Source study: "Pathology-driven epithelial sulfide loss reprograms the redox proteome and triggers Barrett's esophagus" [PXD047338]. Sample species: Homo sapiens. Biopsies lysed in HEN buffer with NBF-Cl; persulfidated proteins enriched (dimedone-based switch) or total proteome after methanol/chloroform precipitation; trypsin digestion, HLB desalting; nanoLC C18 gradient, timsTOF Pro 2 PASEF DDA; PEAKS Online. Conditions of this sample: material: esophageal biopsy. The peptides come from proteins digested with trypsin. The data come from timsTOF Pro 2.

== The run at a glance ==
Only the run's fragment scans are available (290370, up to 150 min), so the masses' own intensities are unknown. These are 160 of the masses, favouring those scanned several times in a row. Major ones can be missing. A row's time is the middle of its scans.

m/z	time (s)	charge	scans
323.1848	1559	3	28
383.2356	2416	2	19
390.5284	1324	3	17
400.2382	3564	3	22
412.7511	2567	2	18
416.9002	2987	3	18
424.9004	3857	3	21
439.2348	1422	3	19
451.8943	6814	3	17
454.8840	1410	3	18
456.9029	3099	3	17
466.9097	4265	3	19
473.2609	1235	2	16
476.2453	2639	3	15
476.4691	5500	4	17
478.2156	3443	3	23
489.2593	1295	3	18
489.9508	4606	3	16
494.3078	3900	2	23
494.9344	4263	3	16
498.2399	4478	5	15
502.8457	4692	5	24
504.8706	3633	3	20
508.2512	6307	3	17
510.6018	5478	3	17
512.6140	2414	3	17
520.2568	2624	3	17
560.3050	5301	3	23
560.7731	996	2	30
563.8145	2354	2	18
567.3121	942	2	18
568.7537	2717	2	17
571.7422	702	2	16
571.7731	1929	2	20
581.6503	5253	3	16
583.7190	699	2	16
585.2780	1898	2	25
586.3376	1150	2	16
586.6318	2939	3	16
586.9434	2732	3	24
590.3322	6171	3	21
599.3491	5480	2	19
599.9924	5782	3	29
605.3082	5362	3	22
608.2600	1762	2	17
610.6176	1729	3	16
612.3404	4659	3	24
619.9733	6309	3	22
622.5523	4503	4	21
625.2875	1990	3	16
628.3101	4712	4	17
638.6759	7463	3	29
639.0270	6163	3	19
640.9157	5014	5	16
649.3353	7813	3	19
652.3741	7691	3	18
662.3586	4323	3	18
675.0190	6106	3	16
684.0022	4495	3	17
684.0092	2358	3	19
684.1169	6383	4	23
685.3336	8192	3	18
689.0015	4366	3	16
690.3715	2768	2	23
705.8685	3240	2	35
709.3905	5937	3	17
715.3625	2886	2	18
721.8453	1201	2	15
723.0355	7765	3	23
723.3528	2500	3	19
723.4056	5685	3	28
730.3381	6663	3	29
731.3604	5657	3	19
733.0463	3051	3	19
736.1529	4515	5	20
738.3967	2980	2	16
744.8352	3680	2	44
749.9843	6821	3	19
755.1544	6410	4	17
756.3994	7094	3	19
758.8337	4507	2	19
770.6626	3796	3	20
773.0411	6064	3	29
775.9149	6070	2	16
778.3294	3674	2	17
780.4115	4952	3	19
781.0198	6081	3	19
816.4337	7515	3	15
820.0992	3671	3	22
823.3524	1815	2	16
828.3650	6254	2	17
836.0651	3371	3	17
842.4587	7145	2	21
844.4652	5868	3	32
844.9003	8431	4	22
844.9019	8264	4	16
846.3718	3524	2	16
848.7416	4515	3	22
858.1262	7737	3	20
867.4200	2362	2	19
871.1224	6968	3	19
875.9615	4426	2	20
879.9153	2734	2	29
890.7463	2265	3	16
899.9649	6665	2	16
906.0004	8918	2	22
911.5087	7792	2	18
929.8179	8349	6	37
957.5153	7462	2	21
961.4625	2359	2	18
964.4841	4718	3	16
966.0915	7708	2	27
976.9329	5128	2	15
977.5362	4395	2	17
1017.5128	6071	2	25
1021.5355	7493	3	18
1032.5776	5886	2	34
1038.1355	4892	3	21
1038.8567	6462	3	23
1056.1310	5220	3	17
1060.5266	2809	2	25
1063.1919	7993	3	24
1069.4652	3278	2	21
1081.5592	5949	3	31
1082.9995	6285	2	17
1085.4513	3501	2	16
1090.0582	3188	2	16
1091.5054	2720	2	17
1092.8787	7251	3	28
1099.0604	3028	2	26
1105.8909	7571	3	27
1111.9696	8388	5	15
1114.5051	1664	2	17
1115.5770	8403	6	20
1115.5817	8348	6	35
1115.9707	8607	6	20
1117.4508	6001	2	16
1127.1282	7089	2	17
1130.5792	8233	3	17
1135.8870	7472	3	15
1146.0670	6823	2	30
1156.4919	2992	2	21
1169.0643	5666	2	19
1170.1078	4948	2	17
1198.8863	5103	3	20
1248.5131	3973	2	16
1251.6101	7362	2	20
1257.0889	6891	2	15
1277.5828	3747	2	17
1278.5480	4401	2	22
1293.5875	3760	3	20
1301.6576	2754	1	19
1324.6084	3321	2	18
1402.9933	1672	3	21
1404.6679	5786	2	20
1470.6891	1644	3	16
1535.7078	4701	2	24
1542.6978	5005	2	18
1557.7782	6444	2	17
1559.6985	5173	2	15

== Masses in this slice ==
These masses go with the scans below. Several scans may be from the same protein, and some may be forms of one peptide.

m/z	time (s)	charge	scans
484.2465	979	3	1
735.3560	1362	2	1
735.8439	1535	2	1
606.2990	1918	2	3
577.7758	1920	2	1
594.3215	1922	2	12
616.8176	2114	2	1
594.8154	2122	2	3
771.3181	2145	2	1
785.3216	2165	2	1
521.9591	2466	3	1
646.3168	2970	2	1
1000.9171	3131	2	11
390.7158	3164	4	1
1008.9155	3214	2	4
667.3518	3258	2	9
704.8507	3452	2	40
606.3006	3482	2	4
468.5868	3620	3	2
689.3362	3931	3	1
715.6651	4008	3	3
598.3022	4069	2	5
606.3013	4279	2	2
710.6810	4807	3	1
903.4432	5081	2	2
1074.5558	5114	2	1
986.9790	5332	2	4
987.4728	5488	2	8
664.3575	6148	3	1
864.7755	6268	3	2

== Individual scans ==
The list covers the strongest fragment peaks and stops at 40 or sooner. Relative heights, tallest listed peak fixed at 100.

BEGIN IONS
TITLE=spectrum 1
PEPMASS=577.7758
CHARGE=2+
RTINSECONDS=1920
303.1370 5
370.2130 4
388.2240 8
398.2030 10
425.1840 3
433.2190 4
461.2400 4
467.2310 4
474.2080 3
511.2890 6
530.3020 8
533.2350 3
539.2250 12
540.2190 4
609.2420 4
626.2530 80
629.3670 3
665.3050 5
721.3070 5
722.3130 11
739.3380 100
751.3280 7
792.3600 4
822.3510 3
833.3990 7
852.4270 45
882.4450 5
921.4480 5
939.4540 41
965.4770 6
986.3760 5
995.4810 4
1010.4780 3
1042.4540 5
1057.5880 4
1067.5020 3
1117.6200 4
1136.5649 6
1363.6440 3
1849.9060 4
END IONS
Best match: SGASLLSNM[+31.9898]SR
Estimated probability: 85%
Alternatives: none close
Peak identities: y3 425.1840 | y4 539.2250 | y5 626.2530 | y6 739.3380 | y7 852.4270 | y8 939.4540 | y9 1010.4780 | y10 1067.5020 | y6-17 722.3130 | y8-18 921.4480 | b5-18 398.2030 | b6-18 511.2890

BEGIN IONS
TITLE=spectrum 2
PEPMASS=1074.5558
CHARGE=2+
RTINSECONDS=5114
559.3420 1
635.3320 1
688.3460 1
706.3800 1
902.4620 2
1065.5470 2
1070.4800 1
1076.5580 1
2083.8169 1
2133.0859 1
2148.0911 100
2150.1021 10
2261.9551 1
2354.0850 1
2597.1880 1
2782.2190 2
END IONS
Best match: TIKEYAQNIWNVEPSDLK
Estimated probability: 60%
Alternatives: none close
Peak identities: y6 688.3460 | b5 635.3320 | b6 706.3800 | prec-18^2+ 1065.5470 | prec 2148.0911

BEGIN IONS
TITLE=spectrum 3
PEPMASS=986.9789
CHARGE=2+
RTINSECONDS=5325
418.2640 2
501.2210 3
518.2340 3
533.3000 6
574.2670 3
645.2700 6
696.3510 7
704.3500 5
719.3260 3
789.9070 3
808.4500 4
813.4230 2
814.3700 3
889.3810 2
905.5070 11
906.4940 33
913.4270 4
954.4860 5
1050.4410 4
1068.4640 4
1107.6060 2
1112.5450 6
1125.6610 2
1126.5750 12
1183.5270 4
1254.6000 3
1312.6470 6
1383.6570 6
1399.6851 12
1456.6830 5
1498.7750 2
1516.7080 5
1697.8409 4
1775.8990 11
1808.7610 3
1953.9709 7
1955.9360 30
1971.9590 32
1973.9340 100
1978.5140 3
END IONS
Best match: FQAGNGSWGYPIYNGTLK
Estimated probability: 90%
Alternatives: none close
Peak identities: y4 418.2640 | y7 808.4500 | y8 905.5070 | y16 1697.8409 | b5 518.2340 | b10 1068.4640 | b7-17 645.2700 | b10-18 1050.4410

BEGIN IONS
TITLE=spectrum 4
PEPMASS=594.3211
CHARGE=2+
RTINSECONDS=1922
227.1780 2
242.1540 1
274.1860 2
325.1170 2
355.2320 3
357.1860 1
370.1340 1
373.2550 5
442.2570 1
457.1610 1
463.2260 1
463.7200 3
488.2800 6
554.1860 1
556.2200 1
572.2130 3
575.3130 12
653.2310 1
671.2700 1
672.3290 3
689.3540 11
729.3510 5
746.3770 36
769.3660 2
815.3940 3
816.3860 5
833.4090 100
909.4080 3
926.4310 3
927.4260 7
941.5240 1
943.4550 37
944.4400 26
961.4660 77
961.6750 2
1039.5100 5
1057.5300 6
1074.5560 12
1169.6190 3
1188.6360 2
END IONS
Best match: LLQSGNSDVVR
Estimated probability: 99%
Alternatives: none close
Peak identities: y2 274.1860 | y3 373.2550 | y4 488.2800 | y5 575.3130 | y6 689.3540 | y7 746.3770 | y8 833.4090 | y9 961.4660 | y10 1074.5560 | b2 227.1780 | b3 355.2320 | b8 815.3940 | y6-17 672.3290 | y7-17 729.3510 | y8-17 816.3860 | y9-18 943.4550 | y9-17 944.4400 | y10-17 1057.5300

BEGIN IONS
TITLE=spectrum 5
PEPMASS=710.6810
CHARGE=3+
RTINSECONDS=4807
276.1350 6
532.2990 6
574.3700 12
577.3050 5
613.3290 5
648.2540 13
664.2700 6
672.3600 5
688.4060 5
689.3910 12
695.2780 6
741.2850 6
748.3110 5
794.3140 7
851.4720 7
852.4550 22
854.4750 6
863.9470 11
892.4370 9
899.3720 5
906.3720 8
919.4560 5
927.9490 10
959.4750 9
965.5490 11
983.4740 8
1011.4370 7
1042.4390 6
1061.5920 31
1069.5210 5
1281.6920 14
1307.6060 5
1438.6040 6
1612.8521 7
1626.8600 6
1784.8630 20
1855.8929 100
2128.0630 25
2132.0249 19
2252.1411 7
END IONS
Best match: FQAGN[+0.9840]GSWGYPIYNGTLKR
Estimated probability: 85%
Alternatives: none close
Peak identities: y5 574.3700 | y6 688.4060 | y7 851.4720 | y9 1061.5920 | y11 1281.6920 | y15^2+ 863.9470 | y16^2+ 892.4370 | y17^2+ 927.9490 | b2 276.1350 | b9 906.3720 | y17-17^2+ 919.4560 | y18-17^2+ 983.4740

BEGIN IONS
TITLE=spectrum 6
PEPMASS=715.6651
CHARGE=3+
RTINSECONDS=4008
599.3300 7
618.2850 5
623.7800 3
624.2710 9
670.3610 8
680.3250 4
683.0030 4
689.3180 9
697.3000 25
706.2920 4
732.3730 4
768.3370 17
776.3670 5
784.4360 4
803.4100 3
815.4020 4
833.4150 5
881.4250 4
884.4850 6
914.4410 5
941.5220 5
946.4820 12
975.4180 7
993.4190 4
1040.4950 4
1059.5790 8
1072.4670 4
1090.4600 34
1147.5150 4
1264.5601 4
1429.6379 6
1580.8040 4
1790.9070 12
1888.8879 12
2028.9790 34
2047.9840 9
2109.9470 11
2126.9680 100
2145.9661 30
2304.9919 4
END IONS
Best match: QQGFDRNM[+15.9949]LGTLAGANS[+79.9663]LR
Estimated probability: 85%
Alternatives: none close
Peak identities: y6 697.3000 | y7 768.3370 | y8 881.4250 | y17 1888.8879 | b8 993.4190 | b11 1264.5601 | y6-98 599.3300 | y7-98 670.3610 | y9-98 884.4850 | y10-98 941.5220 | y14-18^2+ 776.3670 | y17-98 1790.9070 | b8-18 975.4180 | b11-18^2+ 623.7800 | b11-17^2+ 624.2710 | b12-18^2+ 680.3250 | prec-98^3+ 683.0030

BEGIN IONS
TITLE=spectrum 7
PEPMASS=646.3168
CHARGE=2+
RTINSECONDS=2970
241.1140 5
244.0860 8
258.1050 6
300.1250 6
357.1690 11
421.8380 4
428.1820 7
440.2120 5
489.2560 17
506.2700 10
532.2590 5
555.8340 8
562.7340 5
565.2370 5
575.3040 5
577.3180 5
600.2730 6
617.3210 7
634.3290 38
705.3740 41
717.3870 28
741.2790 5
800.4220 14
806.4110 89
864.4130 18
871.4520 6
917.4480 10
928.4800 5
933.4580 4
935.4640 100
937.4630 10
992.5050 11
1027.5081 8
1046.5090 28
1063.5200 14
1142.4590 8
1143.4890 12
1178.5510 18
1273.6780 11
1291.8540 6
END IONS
Best match: LDQETAQW[+31.9898]LR
Estimated probability: 85%
Alternatives: none close
Peak identities: y3 506.2700 | y4 634.3290 | y5 705.3740 | y6 806.4110 | y7 935.4640 | y8 1063.5200 | y8^2+ 532.2590 | y9 1178.5510 | y7-18 917.4480 | y8-17 1046.5090

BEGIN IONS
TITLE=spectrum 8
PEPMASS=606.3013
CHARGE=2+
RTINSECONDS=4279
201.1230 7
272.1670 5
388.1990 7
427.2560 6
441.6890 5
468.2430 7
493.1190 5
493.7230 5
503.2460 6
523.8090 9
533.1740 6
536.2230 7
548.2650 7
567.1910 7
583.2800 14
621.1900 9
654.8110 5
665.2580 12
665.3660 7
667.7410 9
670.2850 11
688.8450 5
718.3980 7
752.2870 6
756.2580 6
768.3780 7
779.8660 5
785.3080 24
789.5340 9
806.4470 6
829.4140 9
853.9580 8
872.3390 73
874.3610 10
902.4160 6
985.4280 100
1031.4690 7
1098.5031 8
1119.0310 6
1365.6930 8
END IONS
Best match: LLLSDMW[+31.9898]SSK
Estimated probability: 45%
Alternatives: LLLSDM[+31.9898]WSSK, 40%
Peak identities, taking the likeliest candidate: y5 670.2850 | y6 785.3080 | y7 872.3390 | y8 985.4280 | y9 1098.5031 | int(LS) 201.1230

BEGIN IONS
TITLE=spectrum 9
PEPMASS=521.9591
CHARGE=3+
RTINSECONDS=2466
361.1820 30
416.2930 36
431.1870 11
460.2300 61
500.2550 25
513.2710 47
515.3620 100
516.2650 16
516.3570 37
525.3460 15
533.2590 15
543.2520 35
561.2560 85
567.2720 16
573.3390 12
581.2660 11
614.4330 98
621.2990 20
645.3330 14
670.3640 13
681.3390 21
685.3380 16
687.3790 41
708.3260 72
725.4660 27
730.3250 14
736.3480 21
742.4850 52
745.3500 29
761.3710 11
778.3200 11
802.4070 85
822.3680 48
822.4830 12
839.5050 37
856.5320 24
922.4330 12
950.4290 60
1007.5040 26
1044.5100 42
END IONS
Best match: none found

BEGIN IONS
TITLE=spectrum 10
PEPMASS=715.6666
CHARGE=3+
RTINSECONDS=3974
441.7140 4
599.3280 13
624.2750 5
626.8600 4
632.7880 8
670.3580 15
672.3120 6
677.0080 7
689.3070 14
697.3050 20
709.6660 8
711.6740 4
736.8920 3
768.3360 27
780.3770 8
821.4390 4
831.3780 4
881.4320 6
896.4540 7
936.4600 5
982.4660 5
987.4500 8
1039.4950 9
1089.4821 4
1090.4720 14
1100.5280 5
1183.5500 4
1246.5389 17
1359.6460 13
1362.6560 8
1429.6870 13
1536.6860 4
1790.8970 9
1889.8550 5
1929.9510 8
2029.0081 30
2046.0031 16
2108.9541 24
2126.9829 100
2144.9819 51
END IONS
Same precursor as scan 6. Shared peaks include that scan's y6, y7 and y8.
Best match: QQGFDRNM[+15.9949]LGTLAGANS[+79.9663]LR
Estimated probability: 85%
Alternatives: none close
Peak identities: y6 697.3050 | y7 768.3360 | y8 881.4320 | y9 982.4660 | y10 1039.4950 | b11^2+ 632.7880 | y6-98 599.3280 | y7-98 670.3580 | y17-98 1790.8970 | b9-17 1089.4821 | b11-18 1246.5389 | b11-17^2+ 624.2750 | b12-18 1359.6460 | b15-17^2+ 780.3770 | prec-18^3+ 709.6660 | prec 2144.9819

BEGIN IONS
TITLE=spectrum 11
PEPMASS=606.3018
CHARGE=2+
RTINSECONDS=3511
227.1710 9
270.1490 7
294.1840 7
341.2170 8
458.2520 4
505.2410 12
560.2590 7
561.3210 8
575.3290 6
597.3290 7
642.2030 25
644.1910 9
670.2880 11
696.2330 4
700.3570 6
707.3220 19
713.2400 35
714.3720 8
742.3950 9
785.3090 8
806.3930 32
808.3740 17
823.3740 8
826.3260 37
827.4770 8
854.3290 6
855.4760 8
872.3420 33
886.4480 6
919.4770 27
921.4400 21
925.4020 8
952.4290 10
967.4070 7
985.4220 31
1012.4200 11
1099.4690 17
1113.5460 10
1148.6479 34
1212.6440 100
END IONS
Best match: LLLSDM[+15.9949]W[+15.9949]SSK
Estimated probability: 40%
Alternatives: none close
Peak identities: y5 670.2880 | y6 785.3090 | y7 872.3420 | y8 985.4220 | b2 227.1710 | y4-18 505.2410 | y7-18 854.3290 | y8-18 967.4070

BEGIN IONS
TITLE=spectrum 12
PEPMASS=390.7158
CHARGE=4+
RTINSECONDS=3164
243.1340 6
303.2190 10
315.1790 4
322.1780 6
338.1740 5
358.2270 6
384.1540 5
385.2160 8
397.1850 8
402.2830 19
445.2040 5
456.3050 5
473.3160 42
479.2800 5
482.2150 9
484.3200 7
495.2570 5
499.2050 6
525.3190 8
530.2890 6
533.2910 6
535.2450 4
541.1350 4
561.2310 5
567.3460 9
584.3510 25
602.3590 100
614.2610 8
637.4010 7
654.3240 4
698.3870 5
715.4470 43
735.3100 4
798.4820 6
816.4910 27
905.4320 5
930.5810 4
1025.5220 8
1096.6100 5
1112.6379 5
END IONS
Best match: WDKNSLTLEAVKR
Estimated probability: 99%
Alternatives: none close
Peak identities: y2 303.2190 | y3 402.2830 | y4 473.3160 | y5 602.3590 | y6 715.4470 | y6^2+ 358.2270 | y7 816.4910 | y5-18 584.3510 | y7-18 798.4820 | y10-18 1112.6379 | b5-17 614.2610 | int(LE) 243.1340 | int(DKNS) 445.2040

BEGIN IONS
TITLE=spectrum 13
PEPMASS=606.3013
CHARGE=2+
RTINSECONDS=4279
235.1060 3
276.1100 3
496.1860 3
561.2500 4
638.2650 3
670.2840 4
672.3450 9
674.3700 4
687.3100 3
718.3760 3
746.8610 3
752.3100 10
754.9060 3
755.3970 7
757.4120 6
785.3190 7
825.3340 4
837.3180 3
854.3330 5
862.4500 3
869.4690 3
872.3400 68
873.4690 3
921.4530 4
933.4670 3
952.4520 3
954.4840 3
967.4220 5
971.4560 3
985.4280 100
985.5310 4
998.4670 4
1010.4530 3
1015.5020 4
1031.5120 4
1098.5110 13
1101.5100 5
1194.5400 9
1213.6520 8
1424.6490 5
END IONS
Best match: LLLSDM[+31.9898]WSSK
Estimated probability: 50%
Alternatives: LLLSDMW[+31.9898]SSK, 40%
Peak identities, taking the likeliest candidate: y5 670.2840 | y6 785.3190 | y7 872.3400 | y8 985.4280 | y9 1098.5110 | y7-18 854.3330 | y8-18 967.4220

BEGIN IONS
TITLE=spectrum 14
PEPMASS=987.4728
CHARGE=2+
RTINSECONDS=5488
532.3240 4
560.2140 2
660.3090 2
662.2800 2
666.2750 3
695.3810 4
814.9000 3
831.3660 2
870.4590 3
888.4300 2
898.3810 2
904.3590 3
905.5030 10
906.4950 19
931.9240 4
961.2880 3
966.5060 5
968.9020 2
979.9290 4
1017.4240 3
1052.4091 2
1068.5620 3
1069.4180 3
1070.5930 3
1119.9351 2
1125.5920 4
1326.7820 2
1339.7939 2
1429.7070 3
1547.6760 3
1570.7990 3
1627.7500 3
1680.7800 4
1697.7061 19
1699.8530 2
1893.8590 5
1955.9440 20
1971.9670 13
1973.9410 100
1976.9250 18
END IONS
Relative to scan 5, this peptide measures about 156.09 Da lighter. Shifted by that mass: scan 5's y7 to 695.3810 (y6 here), y9 to 905.5030 (y8 here), y11 to 1125.5920 (y10 here).
Best match: FQAGN[+0.9840]GSWGYPIYNGTLK
Estimated probability: 70%
Alternatives: none close
Peak identities: y6 695.3810 | y8 905.5030 | y9 1068.5620 | y10 1125.5920 | y15 1627.7500 | b10 1069.4180 | y16-18 1680.7800 | b10-17 1052.4091 | b16-17 1697.7061

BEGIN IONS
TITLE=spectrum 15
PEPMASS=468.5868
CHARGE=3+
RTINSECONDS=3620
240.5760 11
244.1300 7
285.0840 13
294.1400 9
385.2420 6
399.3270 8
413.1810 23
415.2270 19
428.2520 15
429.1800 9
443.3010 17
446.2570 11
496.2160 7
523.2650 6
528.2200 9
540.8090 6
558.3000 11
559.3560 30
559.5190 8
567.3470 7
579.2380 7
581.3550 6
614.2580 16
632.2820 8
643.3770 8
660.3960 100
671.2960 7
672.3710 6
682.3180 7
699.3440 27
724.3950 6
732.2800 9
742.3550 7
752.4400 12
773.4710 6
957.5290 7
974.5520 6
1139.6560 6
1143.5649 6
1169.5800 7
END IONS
Compared with scan 12, the neutral mass is about 156.10 Da lighter. Shifted by that mass: that scan's y5 to 446.2570 (y4 here), y6 to 559.3560 (y5 here), y7 to 660.3960 (y6 here).
Best match: WDKNSLTLEAVK
Estimated probability: 90%
Alternatives: none close
Peak identities: y4 446.2570 | y5 559.3560 | y6 660.3960 | y7 773.4710 | y9 974.5520 | y4-18 428.2520 | y6-17 643.3770 | y9-17 957.5290 | b3-17 413.1810 | b5-17 614.2580 | int(DK) 244.1300

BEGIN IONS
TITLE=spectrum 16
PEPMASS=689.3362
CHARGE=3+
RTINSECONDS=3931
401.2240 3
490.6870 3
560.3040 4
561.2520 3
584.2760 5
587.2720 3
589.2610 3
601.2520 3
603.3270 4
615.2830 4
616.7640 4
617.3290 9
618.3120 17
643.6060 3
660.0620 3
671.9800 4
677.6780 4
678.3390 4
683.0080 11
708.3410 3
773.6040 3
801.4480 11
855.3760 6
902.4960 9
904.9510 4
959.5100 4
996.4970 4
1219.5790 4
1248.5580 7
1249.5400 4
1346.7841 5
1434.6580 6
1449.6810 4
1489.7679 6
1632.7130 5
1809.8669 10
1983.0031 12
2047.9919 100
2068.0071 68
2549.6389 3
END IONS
Best match: QQ[+0.9840]GFDRNM[+15.9949]LGTLAGANSLR
Estimated probability: 40%
Alternatives: QQGFDRN[+0.9840]M[+15.9949]LGTLAGANSLR, 15%; Q[+0.9840]QGFDRNM[+15.9949]LGTLAGANSLR, 15%; QQGFDRNM[+15.9949]LGTLAGANSLR isolated at M+1, 15%
Peak identities, taking the likeliest candidate: y5 560.3040 | y6 617.3290 | y8 801.4480 | y8^2+ 401.2240 | y9 902.4960 | y10 959.5100 | y14 1489.7679 | y17^2+ 904.9510 | b13 1449.6810

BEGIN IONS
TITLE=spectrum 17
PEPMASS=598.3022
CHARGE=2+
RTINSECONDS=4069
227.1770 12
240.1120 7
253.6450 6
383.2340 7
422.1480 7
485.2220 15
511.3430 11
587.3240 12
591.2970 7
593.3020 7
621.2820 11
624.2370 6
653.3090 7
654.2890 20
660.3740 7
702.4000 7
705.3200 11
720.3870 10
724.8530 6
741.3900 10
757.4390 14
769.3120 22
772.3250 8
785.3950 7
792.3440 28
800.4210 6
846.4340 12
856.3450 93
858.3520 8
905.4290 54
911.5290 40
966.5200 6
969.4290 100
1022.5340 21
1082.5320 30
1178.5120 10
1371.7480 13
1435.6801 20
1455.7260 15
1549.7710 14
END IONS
Best match: LLLSDM[+15.9949]WSSK
Estimated probability: 50%
Alternatives: LLLSDMW[+15.9949]SSK, 25%
Peak identities, taking the likeliest candidate: y5 654.2890 | y6 769.3120 | y7 856.3450 | y8 969.4290 | y8^2+ 485.2220 | y9 1082.5320 | b2 227.1770 | y6-64 705.3200 | y7-64 792.3440 | y8-64 905.4290

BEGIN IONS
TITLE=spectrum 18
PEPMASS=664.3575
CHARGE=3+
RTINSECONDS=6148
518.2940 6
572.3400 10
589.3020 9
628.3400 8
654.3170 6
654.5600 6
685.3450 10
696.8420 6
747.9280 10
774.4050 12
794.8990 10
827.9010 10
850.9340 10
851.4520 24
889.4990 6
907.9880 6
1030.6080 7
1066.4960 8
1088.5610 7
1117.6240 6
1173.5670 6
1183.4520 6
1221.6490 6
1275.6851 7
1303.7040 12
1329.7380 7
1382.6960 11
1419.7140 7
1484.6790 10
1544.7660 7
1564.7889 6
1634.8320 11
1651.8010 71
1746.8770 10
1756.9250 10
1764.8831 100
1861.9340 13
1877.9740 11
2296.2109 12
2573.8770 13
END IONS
Best match: LLLSDM[+15.9949]WSSKELQGVLR
Estimated probability: 90%
Alternatives: none close
Peak identities: y5 572.3400 | y13 1564.7889 | y14 1651.8010 | y15 1764.8831 | y16 1877.9740 | b10^2+ 589.3020 | b12 1419.7140 | b13^2+ 774.4050 | y15-18 1746.8770

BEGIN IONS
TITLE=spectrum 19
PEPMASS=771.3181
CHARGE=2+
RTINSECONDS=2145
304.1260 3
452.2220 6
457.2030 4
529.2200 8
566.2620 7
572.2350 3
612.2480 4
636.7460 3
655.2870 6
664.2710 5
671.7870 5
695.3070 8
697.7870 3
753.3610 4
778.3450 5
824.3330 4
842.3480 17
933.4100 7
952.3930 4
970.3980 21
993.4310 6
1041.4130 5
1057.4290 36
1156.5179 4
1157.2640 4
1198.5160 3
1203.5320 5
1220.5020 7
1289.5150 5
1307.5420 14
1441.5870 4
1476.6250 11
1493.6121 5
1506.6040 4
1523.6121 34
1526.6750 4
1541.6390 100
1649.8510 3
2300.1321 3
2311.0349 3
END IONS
Best match: FSSYSQM[+15.9949]ENW[+3.9949]SR
Estimated probability: 85%
Alternatives: none close
Peak identities: y3 452.2220 | y4 566.2620 | y5 695.3070 | y6 842.3480 | y7 970.3980 | y8 1057.4290 | y8^2+ 529.2200 | y9 1220.5020 | y10 1307.5420 | y11^2+ 697.7870 | b5 572.2350 | y6-64 778.3450 | y6-18 824.3330 | y7-18 952.3930 | y8-64 993.4310 | y10-18 1289.5150 | b3-18 304.1260

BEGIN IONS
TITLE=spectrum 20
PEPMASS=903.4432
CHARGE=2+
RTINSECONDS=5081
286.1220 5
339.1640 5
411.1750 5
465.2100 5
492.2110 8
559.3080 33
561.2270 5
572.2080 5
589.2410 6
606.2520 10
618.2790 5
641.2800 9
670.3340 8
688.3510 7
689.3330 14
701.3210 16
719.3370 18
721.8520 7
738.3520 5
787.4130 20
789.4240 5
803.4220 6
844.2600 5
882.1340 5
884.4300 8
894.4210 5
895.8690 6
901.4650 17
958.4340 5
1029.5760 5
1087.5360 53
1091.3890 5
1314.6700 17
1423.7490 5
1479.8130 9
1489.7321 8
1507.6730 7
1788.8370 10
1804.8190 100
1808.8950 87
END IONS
Best match: EYAQNIWNVEPSDLK
Estimated probability: 99%
Alternatives: none close
Peak identities: y5 559.3080 | y6 688.3510 | y7 787.4130 | y8 901.4650 | y9 1087.5360 | y11 1314.6700 | b4 492.2110 | b5 606.2520 | b6 719.3370 | y6-18 670.3340 | y8-17 884.4300 | b6-18 701.3210

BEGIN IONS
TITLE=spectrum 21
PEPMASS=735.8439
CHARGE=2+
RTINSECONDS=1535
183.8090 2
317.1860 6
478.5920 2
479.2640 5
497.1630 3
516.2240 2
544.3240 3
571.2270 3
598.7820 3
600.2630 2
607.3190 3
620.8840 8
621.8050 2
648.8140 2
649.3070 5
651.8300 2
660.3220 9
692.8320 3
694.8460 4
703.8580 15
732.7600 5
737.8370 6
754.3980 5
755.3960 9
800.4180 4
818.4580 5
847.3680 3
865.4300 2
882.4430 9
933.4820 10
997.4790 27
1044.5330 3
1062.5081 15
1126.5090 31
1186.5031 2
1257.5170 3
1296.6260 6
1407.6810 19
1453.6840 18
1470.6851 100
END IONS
Best match: SSGIEN[+0.9840]GAFQGM[+15.9949]KK
Estimated probability: 99%
Alternatives: none close
Peak identities: y4 479.2640 | y5 607.3190 | y6 754.3980 | y8 882.4430 | y9 997.4790 | y10 1126.5090 | y12 1296.6260 | y12^2+ 648.8140 | y8-17 865.4300 | y9-64 933.4820 | b6-18 571.2270 | prec 1470.6851

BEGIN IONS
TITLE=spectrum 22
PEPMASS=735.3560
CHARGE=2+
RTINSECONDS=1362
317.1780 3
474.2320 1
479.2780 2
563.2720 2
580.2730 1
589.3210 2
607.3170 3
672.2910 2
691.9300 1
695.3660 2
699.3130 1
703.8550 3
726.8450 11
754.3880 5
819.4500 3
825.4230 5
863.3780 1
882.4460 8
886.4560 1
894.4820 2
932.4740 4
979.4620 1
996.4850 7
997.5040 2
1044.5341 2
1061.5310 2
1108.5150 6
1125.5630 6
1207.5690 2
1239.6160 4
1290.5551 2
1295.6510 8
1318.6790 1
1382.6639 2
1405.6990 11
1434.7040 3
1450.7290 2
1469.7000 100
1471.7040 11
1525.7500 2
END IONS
Compared with scan 21, this peptide measures about 0.98 Da lighter. Shared peaks include that scan's y5, y6 and y8. Shifted by that mass: that scan's y9 to 996.4850.
Best match: SSGIENGAFQGM[+15.9949]KK
Estimated probability: 99%
Alternatives: none close
Peak identities: y5 607.3170 | y6 754.3880 | y7 825.4230 | y8 882.4460 | y9 996.4850 | y10^2+ 563.2720 | y13 1382.6639 | b9 863.3780 | y9-17 979.4620 | y10-64 1061.5310 | y10-17 1108.5150 | prec-17^2+ 726.8450 | prec 1469.7000

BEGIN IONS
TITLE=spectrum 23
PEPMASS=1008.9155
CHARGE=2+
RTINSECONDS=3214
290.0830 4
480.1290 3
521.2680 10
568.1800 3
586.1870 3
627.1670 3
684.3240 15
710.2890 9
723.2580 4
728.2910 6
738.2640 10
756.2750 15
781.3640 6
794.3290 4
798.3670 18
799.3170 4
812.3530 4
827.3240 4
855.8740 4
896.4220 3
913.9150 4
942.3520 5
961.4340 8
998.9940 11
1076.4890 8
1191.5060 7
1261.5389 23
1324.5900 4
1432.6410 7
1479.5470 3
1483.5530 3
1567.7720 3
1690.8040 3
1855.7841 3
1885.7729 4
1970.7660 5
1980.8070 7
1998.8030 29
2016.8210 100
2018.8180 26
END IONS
Best match: GSM[+31.9898]YDGLADNYNYGTTSR
Estimated probability: 40%
Alternatives: none close
Peak identities: y5 521.2680 | y6 684.3240 | y7 798.3670 | y8 961.4340 | y11 1261.5389 | b5 586.1870 | b7 756.2750 | b8 827.3240 | b9 942.3520 | b3-18 290.0830 | b5-18 568.1800 | b7-18 738.2640 | b13-17 1479.5470 | a7 728.2910 | prec 2016.8210

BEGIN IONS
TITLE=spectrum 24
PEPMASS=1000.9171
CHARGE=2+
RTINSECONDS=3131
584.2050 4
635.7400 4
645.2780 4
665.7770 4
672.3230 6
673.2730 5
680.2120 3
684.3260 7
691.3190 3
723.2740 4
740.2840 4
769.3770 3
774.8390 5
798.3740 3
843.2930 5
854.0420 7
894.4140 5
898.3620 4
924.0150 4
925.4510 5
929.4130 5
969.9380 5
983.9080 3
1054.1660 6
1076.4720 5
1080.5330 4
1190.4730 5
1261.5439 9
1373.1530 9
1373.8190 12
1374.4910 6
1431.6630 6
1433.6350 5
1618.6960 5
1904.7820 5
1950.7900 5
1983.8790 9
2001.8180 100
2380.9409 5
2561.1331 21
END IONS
Best match: GSM[+15.9949]YDGLADNYNYGTTSR
Estimated probability: 60%
Alternatives: none close
Peak identities: y6 684.3260 | y7 798.3740 | y11 1261.5439 | y13 1431.6630 | b7 740.2840

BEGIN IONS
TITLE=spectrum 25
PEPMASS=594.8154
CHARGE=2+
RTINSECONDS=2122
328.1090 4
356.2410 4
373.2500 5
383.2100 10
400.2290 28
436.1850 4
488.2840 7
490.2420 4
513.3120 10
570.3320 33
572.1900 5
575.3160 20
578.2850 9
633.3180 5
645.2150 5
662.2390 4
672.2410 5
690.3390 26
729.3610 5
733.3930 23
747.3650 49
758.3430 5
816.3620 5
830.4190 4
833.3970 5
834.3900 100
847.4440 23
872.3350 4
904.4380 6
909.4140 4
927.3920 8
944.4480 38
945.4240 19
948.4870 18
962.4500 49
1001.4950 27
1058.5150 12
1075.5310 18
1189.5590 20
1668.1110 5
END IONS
Relative to scan 4, the neutral mass is about 0.99 Da heavier. The peaks in common include scan 4's y3, y4 and y5. Shifted by that mass: that scan's y6 to 690.3390, y7 to 747.3650, y8 to 834.3900, y9 to 962.4500, y10 to 1075.5310.
Best match: LLQSGN[+0.9840]SDVVR
Estimated probability: 99%
Alternatives: none close
Peak identities: y3 373.2500 | y4 488.2840 | y5 575.3160 | y6 690.3390 | y7 747.3650 | y8 834.3900 | y9 962.4500 | y10 1075.5310 | b8 816.3620 | y7-18 729.3610 | y9-18 944.4480 | y9-17 945.4240 | y10-17 1058.5150

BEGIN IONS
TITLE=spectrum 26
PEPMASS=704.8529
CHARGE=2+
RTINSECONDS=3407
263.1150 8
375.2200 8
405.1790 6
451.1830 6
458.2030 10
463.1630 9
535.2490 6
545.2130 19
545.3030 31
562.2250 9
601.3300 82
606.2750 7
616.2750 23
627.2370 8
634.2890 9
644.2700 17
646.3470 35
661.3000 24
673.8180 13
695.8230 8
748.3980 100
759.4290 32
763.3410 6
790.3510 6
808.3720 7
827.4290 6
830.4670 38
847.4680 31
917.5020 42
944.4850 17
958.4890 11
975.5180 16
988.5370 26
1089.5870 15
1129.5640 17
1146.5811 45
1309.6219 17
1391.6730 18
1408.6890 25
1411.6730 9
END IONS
Best match: VM[+31.9898]GNQVFPEVTR
Estimated probability: 90%
Alternatives: none close
Peak identities: y5 601.3300 | y6 748.3980 | y7 847.4680 | y8 975.5180 | y9 1089.5870 | y10 1146.5811 | y11 1309.6219 | b5 562.2250 | b6 661.3000 | b7 808.3720 | y8-17 958.4890 | y10-17 1129.5640 | b5-17 545.2130 | b6-17 644.2700 | b7-18 790.3510 | prec 1408.6890 | int(M[+31.9898]GNQ) 463.1630

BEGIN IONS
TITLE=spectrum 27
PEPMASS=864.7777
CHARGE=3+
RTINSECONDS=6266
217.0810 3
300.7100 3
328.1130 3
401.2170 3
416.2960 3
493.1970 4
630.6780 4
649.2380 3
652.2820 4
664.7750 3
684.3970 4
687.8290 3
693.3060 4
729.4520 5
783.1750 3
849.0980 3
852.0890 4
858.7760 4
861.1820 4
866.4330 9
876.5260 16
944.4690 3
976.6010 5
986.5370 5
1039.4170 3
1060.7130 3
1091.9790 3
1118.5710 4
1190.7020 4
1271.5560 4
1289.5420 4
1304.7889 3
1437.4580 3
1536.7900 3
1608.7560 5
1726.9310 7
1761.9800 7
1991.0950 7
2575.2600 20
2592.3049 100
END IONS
Best match: ESEEENLNKSEISQVFEIALKR
Estimated probability: 90%
Alternatives: none close
Peak identities: y3 416.2960 | y5^2+ 300.7100 | y6 729.4520 | y7 876.5260 | y15 1761.9800 | b2 217.0810 | b11 1289.5420 | y17-17^2+ 986.5370 | b3-18 328.1130 | b12-17^2+ 693.3060 | prec-18^3+ 858.7760 | prec 2592.3049

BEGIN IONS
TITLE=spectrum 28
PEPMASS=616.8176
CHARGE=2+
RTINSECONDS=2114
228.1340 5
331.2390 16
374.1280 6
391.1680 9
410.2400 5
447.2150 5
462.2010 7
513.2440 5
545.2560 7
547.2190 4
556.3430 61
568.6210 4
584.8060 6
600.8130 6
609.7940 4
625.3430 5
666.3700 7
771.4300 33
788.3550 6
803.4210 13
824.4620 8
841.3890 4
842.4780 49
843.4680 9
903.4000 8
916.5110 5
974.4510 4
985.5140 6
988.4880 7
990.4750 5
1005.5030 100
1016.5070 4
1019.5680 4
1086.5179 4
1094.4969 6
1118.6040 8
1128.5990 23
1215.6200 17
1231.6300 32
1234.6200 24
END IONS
Best match: NLM[+31.9898]ASQPQLAK
Estimated probability: 90%
Alternatives: none close
Peak identities: y3 331.2390 | y5 556.3430 | y7 771.4300 | y8 842.4780 | y9 1005.5030 | y10 1118.6040 | b2 228.1340 | b3 391.1680 | b4 462.2010 | b10 1086.5179 | y8-18 824.4620 | y9-17 988.4880 | int(PQLA) 410.2400

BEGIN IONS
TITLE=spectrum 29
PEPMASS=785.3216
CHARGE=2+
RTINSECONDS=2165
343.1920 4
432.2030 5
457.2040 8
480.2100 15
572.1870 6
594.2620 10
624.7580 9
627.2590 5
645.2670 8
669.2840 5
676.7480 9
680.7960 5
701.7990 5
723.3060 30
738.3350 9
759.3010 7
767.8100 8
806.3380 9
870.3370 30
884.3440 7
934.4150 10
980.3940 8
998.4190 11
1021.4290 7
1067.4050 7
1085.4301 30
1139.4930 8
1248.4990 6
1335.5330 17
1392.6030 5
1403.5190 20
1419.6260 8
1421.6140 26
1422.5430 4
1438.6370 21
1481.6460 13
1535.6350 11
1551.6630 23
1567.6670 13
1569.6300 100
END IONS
Against scan 19, this peptide measures about 28.01 Da heavier. Moved by the same mass: that scan's y4 to 594.2620, y5 to 723.3060, y6 to 870.3370, y7 to 998.4190, y8 to 1085.4301.
Best match: FSSYSQM[+15.9949]ENW[+31.9898]SR
Estimated probability: 85%
Alternatives: none close
Peak identities: y4 594.2620 | y5 723.3060 | y6 870.3370 | y7 998.4190 | y8 1085.4301 | y9 1248.4990 | y9^2+ 624.7580 | y10 1335.5330 | y11 1422.5430 | y6-64 806.3380 | y7-18 980.3940 | y8-64 1021.4290 | y8-18 1067.4050 | prec 1569.6300

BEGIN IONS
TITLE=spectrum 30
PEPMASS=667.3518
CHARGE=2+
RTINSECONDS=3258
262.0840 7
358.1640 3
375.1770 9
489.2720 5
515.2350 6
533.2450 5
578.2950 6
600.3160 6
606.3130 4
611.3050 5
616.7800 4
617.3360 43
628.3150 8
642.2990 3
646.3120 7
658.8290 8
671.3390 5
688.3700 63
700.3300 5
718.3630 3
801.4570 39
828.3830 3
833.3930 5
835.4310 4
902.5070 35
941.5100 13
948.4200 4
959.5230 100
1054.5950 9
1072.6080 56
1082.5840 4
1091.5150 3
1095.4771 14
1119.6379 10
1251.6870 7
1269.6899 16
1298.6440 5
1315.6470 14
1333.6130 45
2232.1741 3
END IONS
Best match: NM[+15.9949]LGTLAGANSLR
Estimated probability: 99%
Alternatives: none close
Peak identities: y4 489.2720 | y6 617.3360 | y7 688.3700 | y8 801.4570 | y9 902.5070 | y10 959.5230 | y11 1072.6080 | b2 262.0840 | b3 375.1770 | b5 533.2450 | b6 646.3120 | y6-17 600.3160 | y7-17 671.3390 | y10-18 941.5100 | y11-18 1054.5950 | b5-18 515.2350 | b6-18 628.3150 | b7-17 700.3300 | b9-17 828.3830 | prec-17^2+ 658.8290

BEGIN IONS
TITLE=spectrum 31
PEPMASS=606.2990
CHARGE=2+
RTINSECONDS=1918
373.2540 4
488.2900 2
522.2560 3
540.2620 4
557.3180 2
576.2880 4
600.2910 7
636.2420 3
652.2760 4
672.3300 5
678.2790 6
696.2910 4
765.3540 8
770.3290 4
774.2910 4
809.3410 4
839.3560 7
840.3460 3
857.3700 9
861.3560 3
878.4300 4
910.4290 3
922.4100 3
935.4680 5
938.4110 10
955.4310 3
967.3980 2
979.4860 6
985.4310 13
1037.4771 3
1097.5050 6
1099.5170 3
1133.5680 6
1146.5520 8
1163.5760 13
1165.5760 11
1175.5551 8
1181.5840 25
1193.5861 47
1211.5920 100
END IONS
Relative to scan 4, this peptide measures about 23.96 Da heavier. The peaks in common include scan 4's y3. Moved by the same mass: scan 4's b8 to 839.3560, y7 to 770.3290, y8 to 857.3700, y9 to 985.4310.
Best match: LLQSGNSDVVR with an aluminium ion in place of three protons (+23.958 Da) (unlocalised)
Estimated probability: 90%
Alternatives: none close
Peak identities: y3 373.2540 | y7 770.3290 | y8 857.3700 | y9 985.4310 | b8 839.3560 | b9 938.4110 | b10 1037.4771 | y6-17 696.2910 | y8-17 840.3460 | y9-18 967.3980 | prec 1211.5920

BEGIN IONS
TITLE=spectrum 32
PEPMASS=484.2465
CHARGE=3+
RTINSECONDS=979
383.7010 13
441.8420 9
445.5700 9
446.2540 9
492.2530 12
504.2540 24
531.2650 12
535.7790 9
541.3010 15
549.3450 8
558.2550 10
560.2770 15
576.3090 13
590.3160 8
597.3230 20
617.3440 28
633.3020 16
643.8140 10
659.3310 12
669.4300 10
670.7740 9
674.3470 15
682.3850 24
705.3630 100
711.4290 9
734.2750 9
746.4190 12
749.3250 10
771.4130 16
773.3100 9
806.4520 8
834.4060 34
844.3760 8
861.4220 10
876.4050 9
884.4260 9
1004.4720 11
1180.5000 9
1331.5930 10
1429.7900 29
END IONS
Best match: RM[+15.9949]SLIEEEGSKR
Estimated probability: 90%
Alternatives: none close
Peak identities: y5 576.3090 | y6 705.3630 | y7 834.4060 | b4 504.2540 | b5 617.3440 | b8 1004.4720 | b6-64 682.3850

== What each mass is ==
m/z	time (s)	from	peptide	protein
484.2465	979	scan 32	RM[+15.9949]SLIEEEGSKR	PYGL
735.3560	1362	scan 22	SSGIENGAFQGM[+15.9949]KK	DCN
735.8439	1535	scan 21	SSGIEN[+0.9840]GAFQGM[+15.9949]KK	DCN
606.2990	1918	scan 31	LLQSGNSDVVR with an aluminium ion in place of three protons (+23.958 Da); the site is not settled	PKP1
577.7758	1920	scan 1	SGASLLSNM[+31.9898]SR	PKP1
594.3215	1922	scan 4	LLQSGNSDVVR	PKP1
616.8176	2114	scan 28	NLM[+31.9898]ASQPQLAK	PKP1
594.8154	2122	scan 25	LLQSGN[+0.9840]SDVVR	PKP1
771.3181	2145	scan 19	FSSYSQM[+15.9949]ENW[+3.9949]SR	PKP1
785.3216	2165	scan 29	FSSYSQM[+15.9949]ENW[+31.9898]SR	PKP1
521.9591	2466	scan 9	unknown	-
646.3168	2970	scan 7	LDQETAQW[+31.9898]LR	PGM2
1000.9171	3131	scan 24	GSM[+15.9949]YDGLADNYNYGTTSR (uncertain)	PKP1, if the peptide is right
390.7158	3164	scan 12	WDKNSLTLEAVKR	PGM2
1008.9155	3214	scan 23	GSM[+31.9898]YDGLADNYNYGTTSR (only a guess)	PKP1, if the peptide is right
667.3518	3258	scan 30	NM[+15.9949]LGTLAGANSLR	PKP1
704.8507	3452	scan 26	VM[+31.9898]GNQVFPEVTR	PKP1
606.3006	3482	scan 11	LLLSDM[+15.9949]W[+15.9949]SSK (only a guess)	PKP1, if the peptide is right
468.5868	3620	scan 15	WDKNSLTLEAVK	PGM2
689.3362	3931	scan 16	QQ[+0.9840]GFDRNM[+15.9949]LGTLAGANSLR (modification uncertain)	PKP1
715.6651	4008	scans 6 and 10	QQGFDRNM[+15.9949]LGTLAGANS[+79.9663]LR	PKP1
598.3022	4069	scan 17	LLLSDM[+15.9949]WSSK (only a guess)	PKP1, if the peptide is right
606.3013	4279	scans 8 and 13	LLLSDM[+31.9898]WSSK (site uncertain)	PKP1
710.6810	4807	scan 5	FQAGN[+0.9840]GSWGYPIYNGTLKR	PKP1
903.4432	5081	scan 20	EYAQNIWNVEPSDLK	PYGL
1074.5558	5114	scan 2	TIKEYAQNIWNVEPSDLK (uncertain)	PYGL, if the peptide is right
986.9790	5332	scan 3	FQAGNGSWGYPIYNGTLK	PKP1
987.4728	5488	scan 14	FQAGN[+0.9840]GSWGYPIYNGTLK (uncertain)	PKP1, if the peptide is right
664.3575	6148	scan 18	LLLSDM[+15.9949]WSSKELQGVLR	PKP1
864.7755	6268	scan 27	ESEEENLNKSEISQVFEIALKR	STAU1

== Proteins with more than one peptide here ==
- Scans 1, 3, 4, 5, 6, 8, 10, 13, 16, 18, 19, 25, 26, 28, 29, 30 and 31: 11 peptides of Plakophilin-1 (PKP1, Q13835). These scans cover residues 92-110, 117-128, 603-624, 631-642, 667-677 and 706-741 of its 747 residues. Scans 11, 14, 17, 23 and 24 may belong here too.
- Scans 7, 12 and 15: 3 peptides of Phosphopentomutase (PGM2, Q96G03). These scans cover residues 15-37 of its 612 residues.
- Scans 20 and 32: 2 peptides of Glycogen phosphorylase, liver form (PYGL, P06737). These scans cover residues 428-439 and 820-834 of its 847 residues. Scan 2 may belong here too.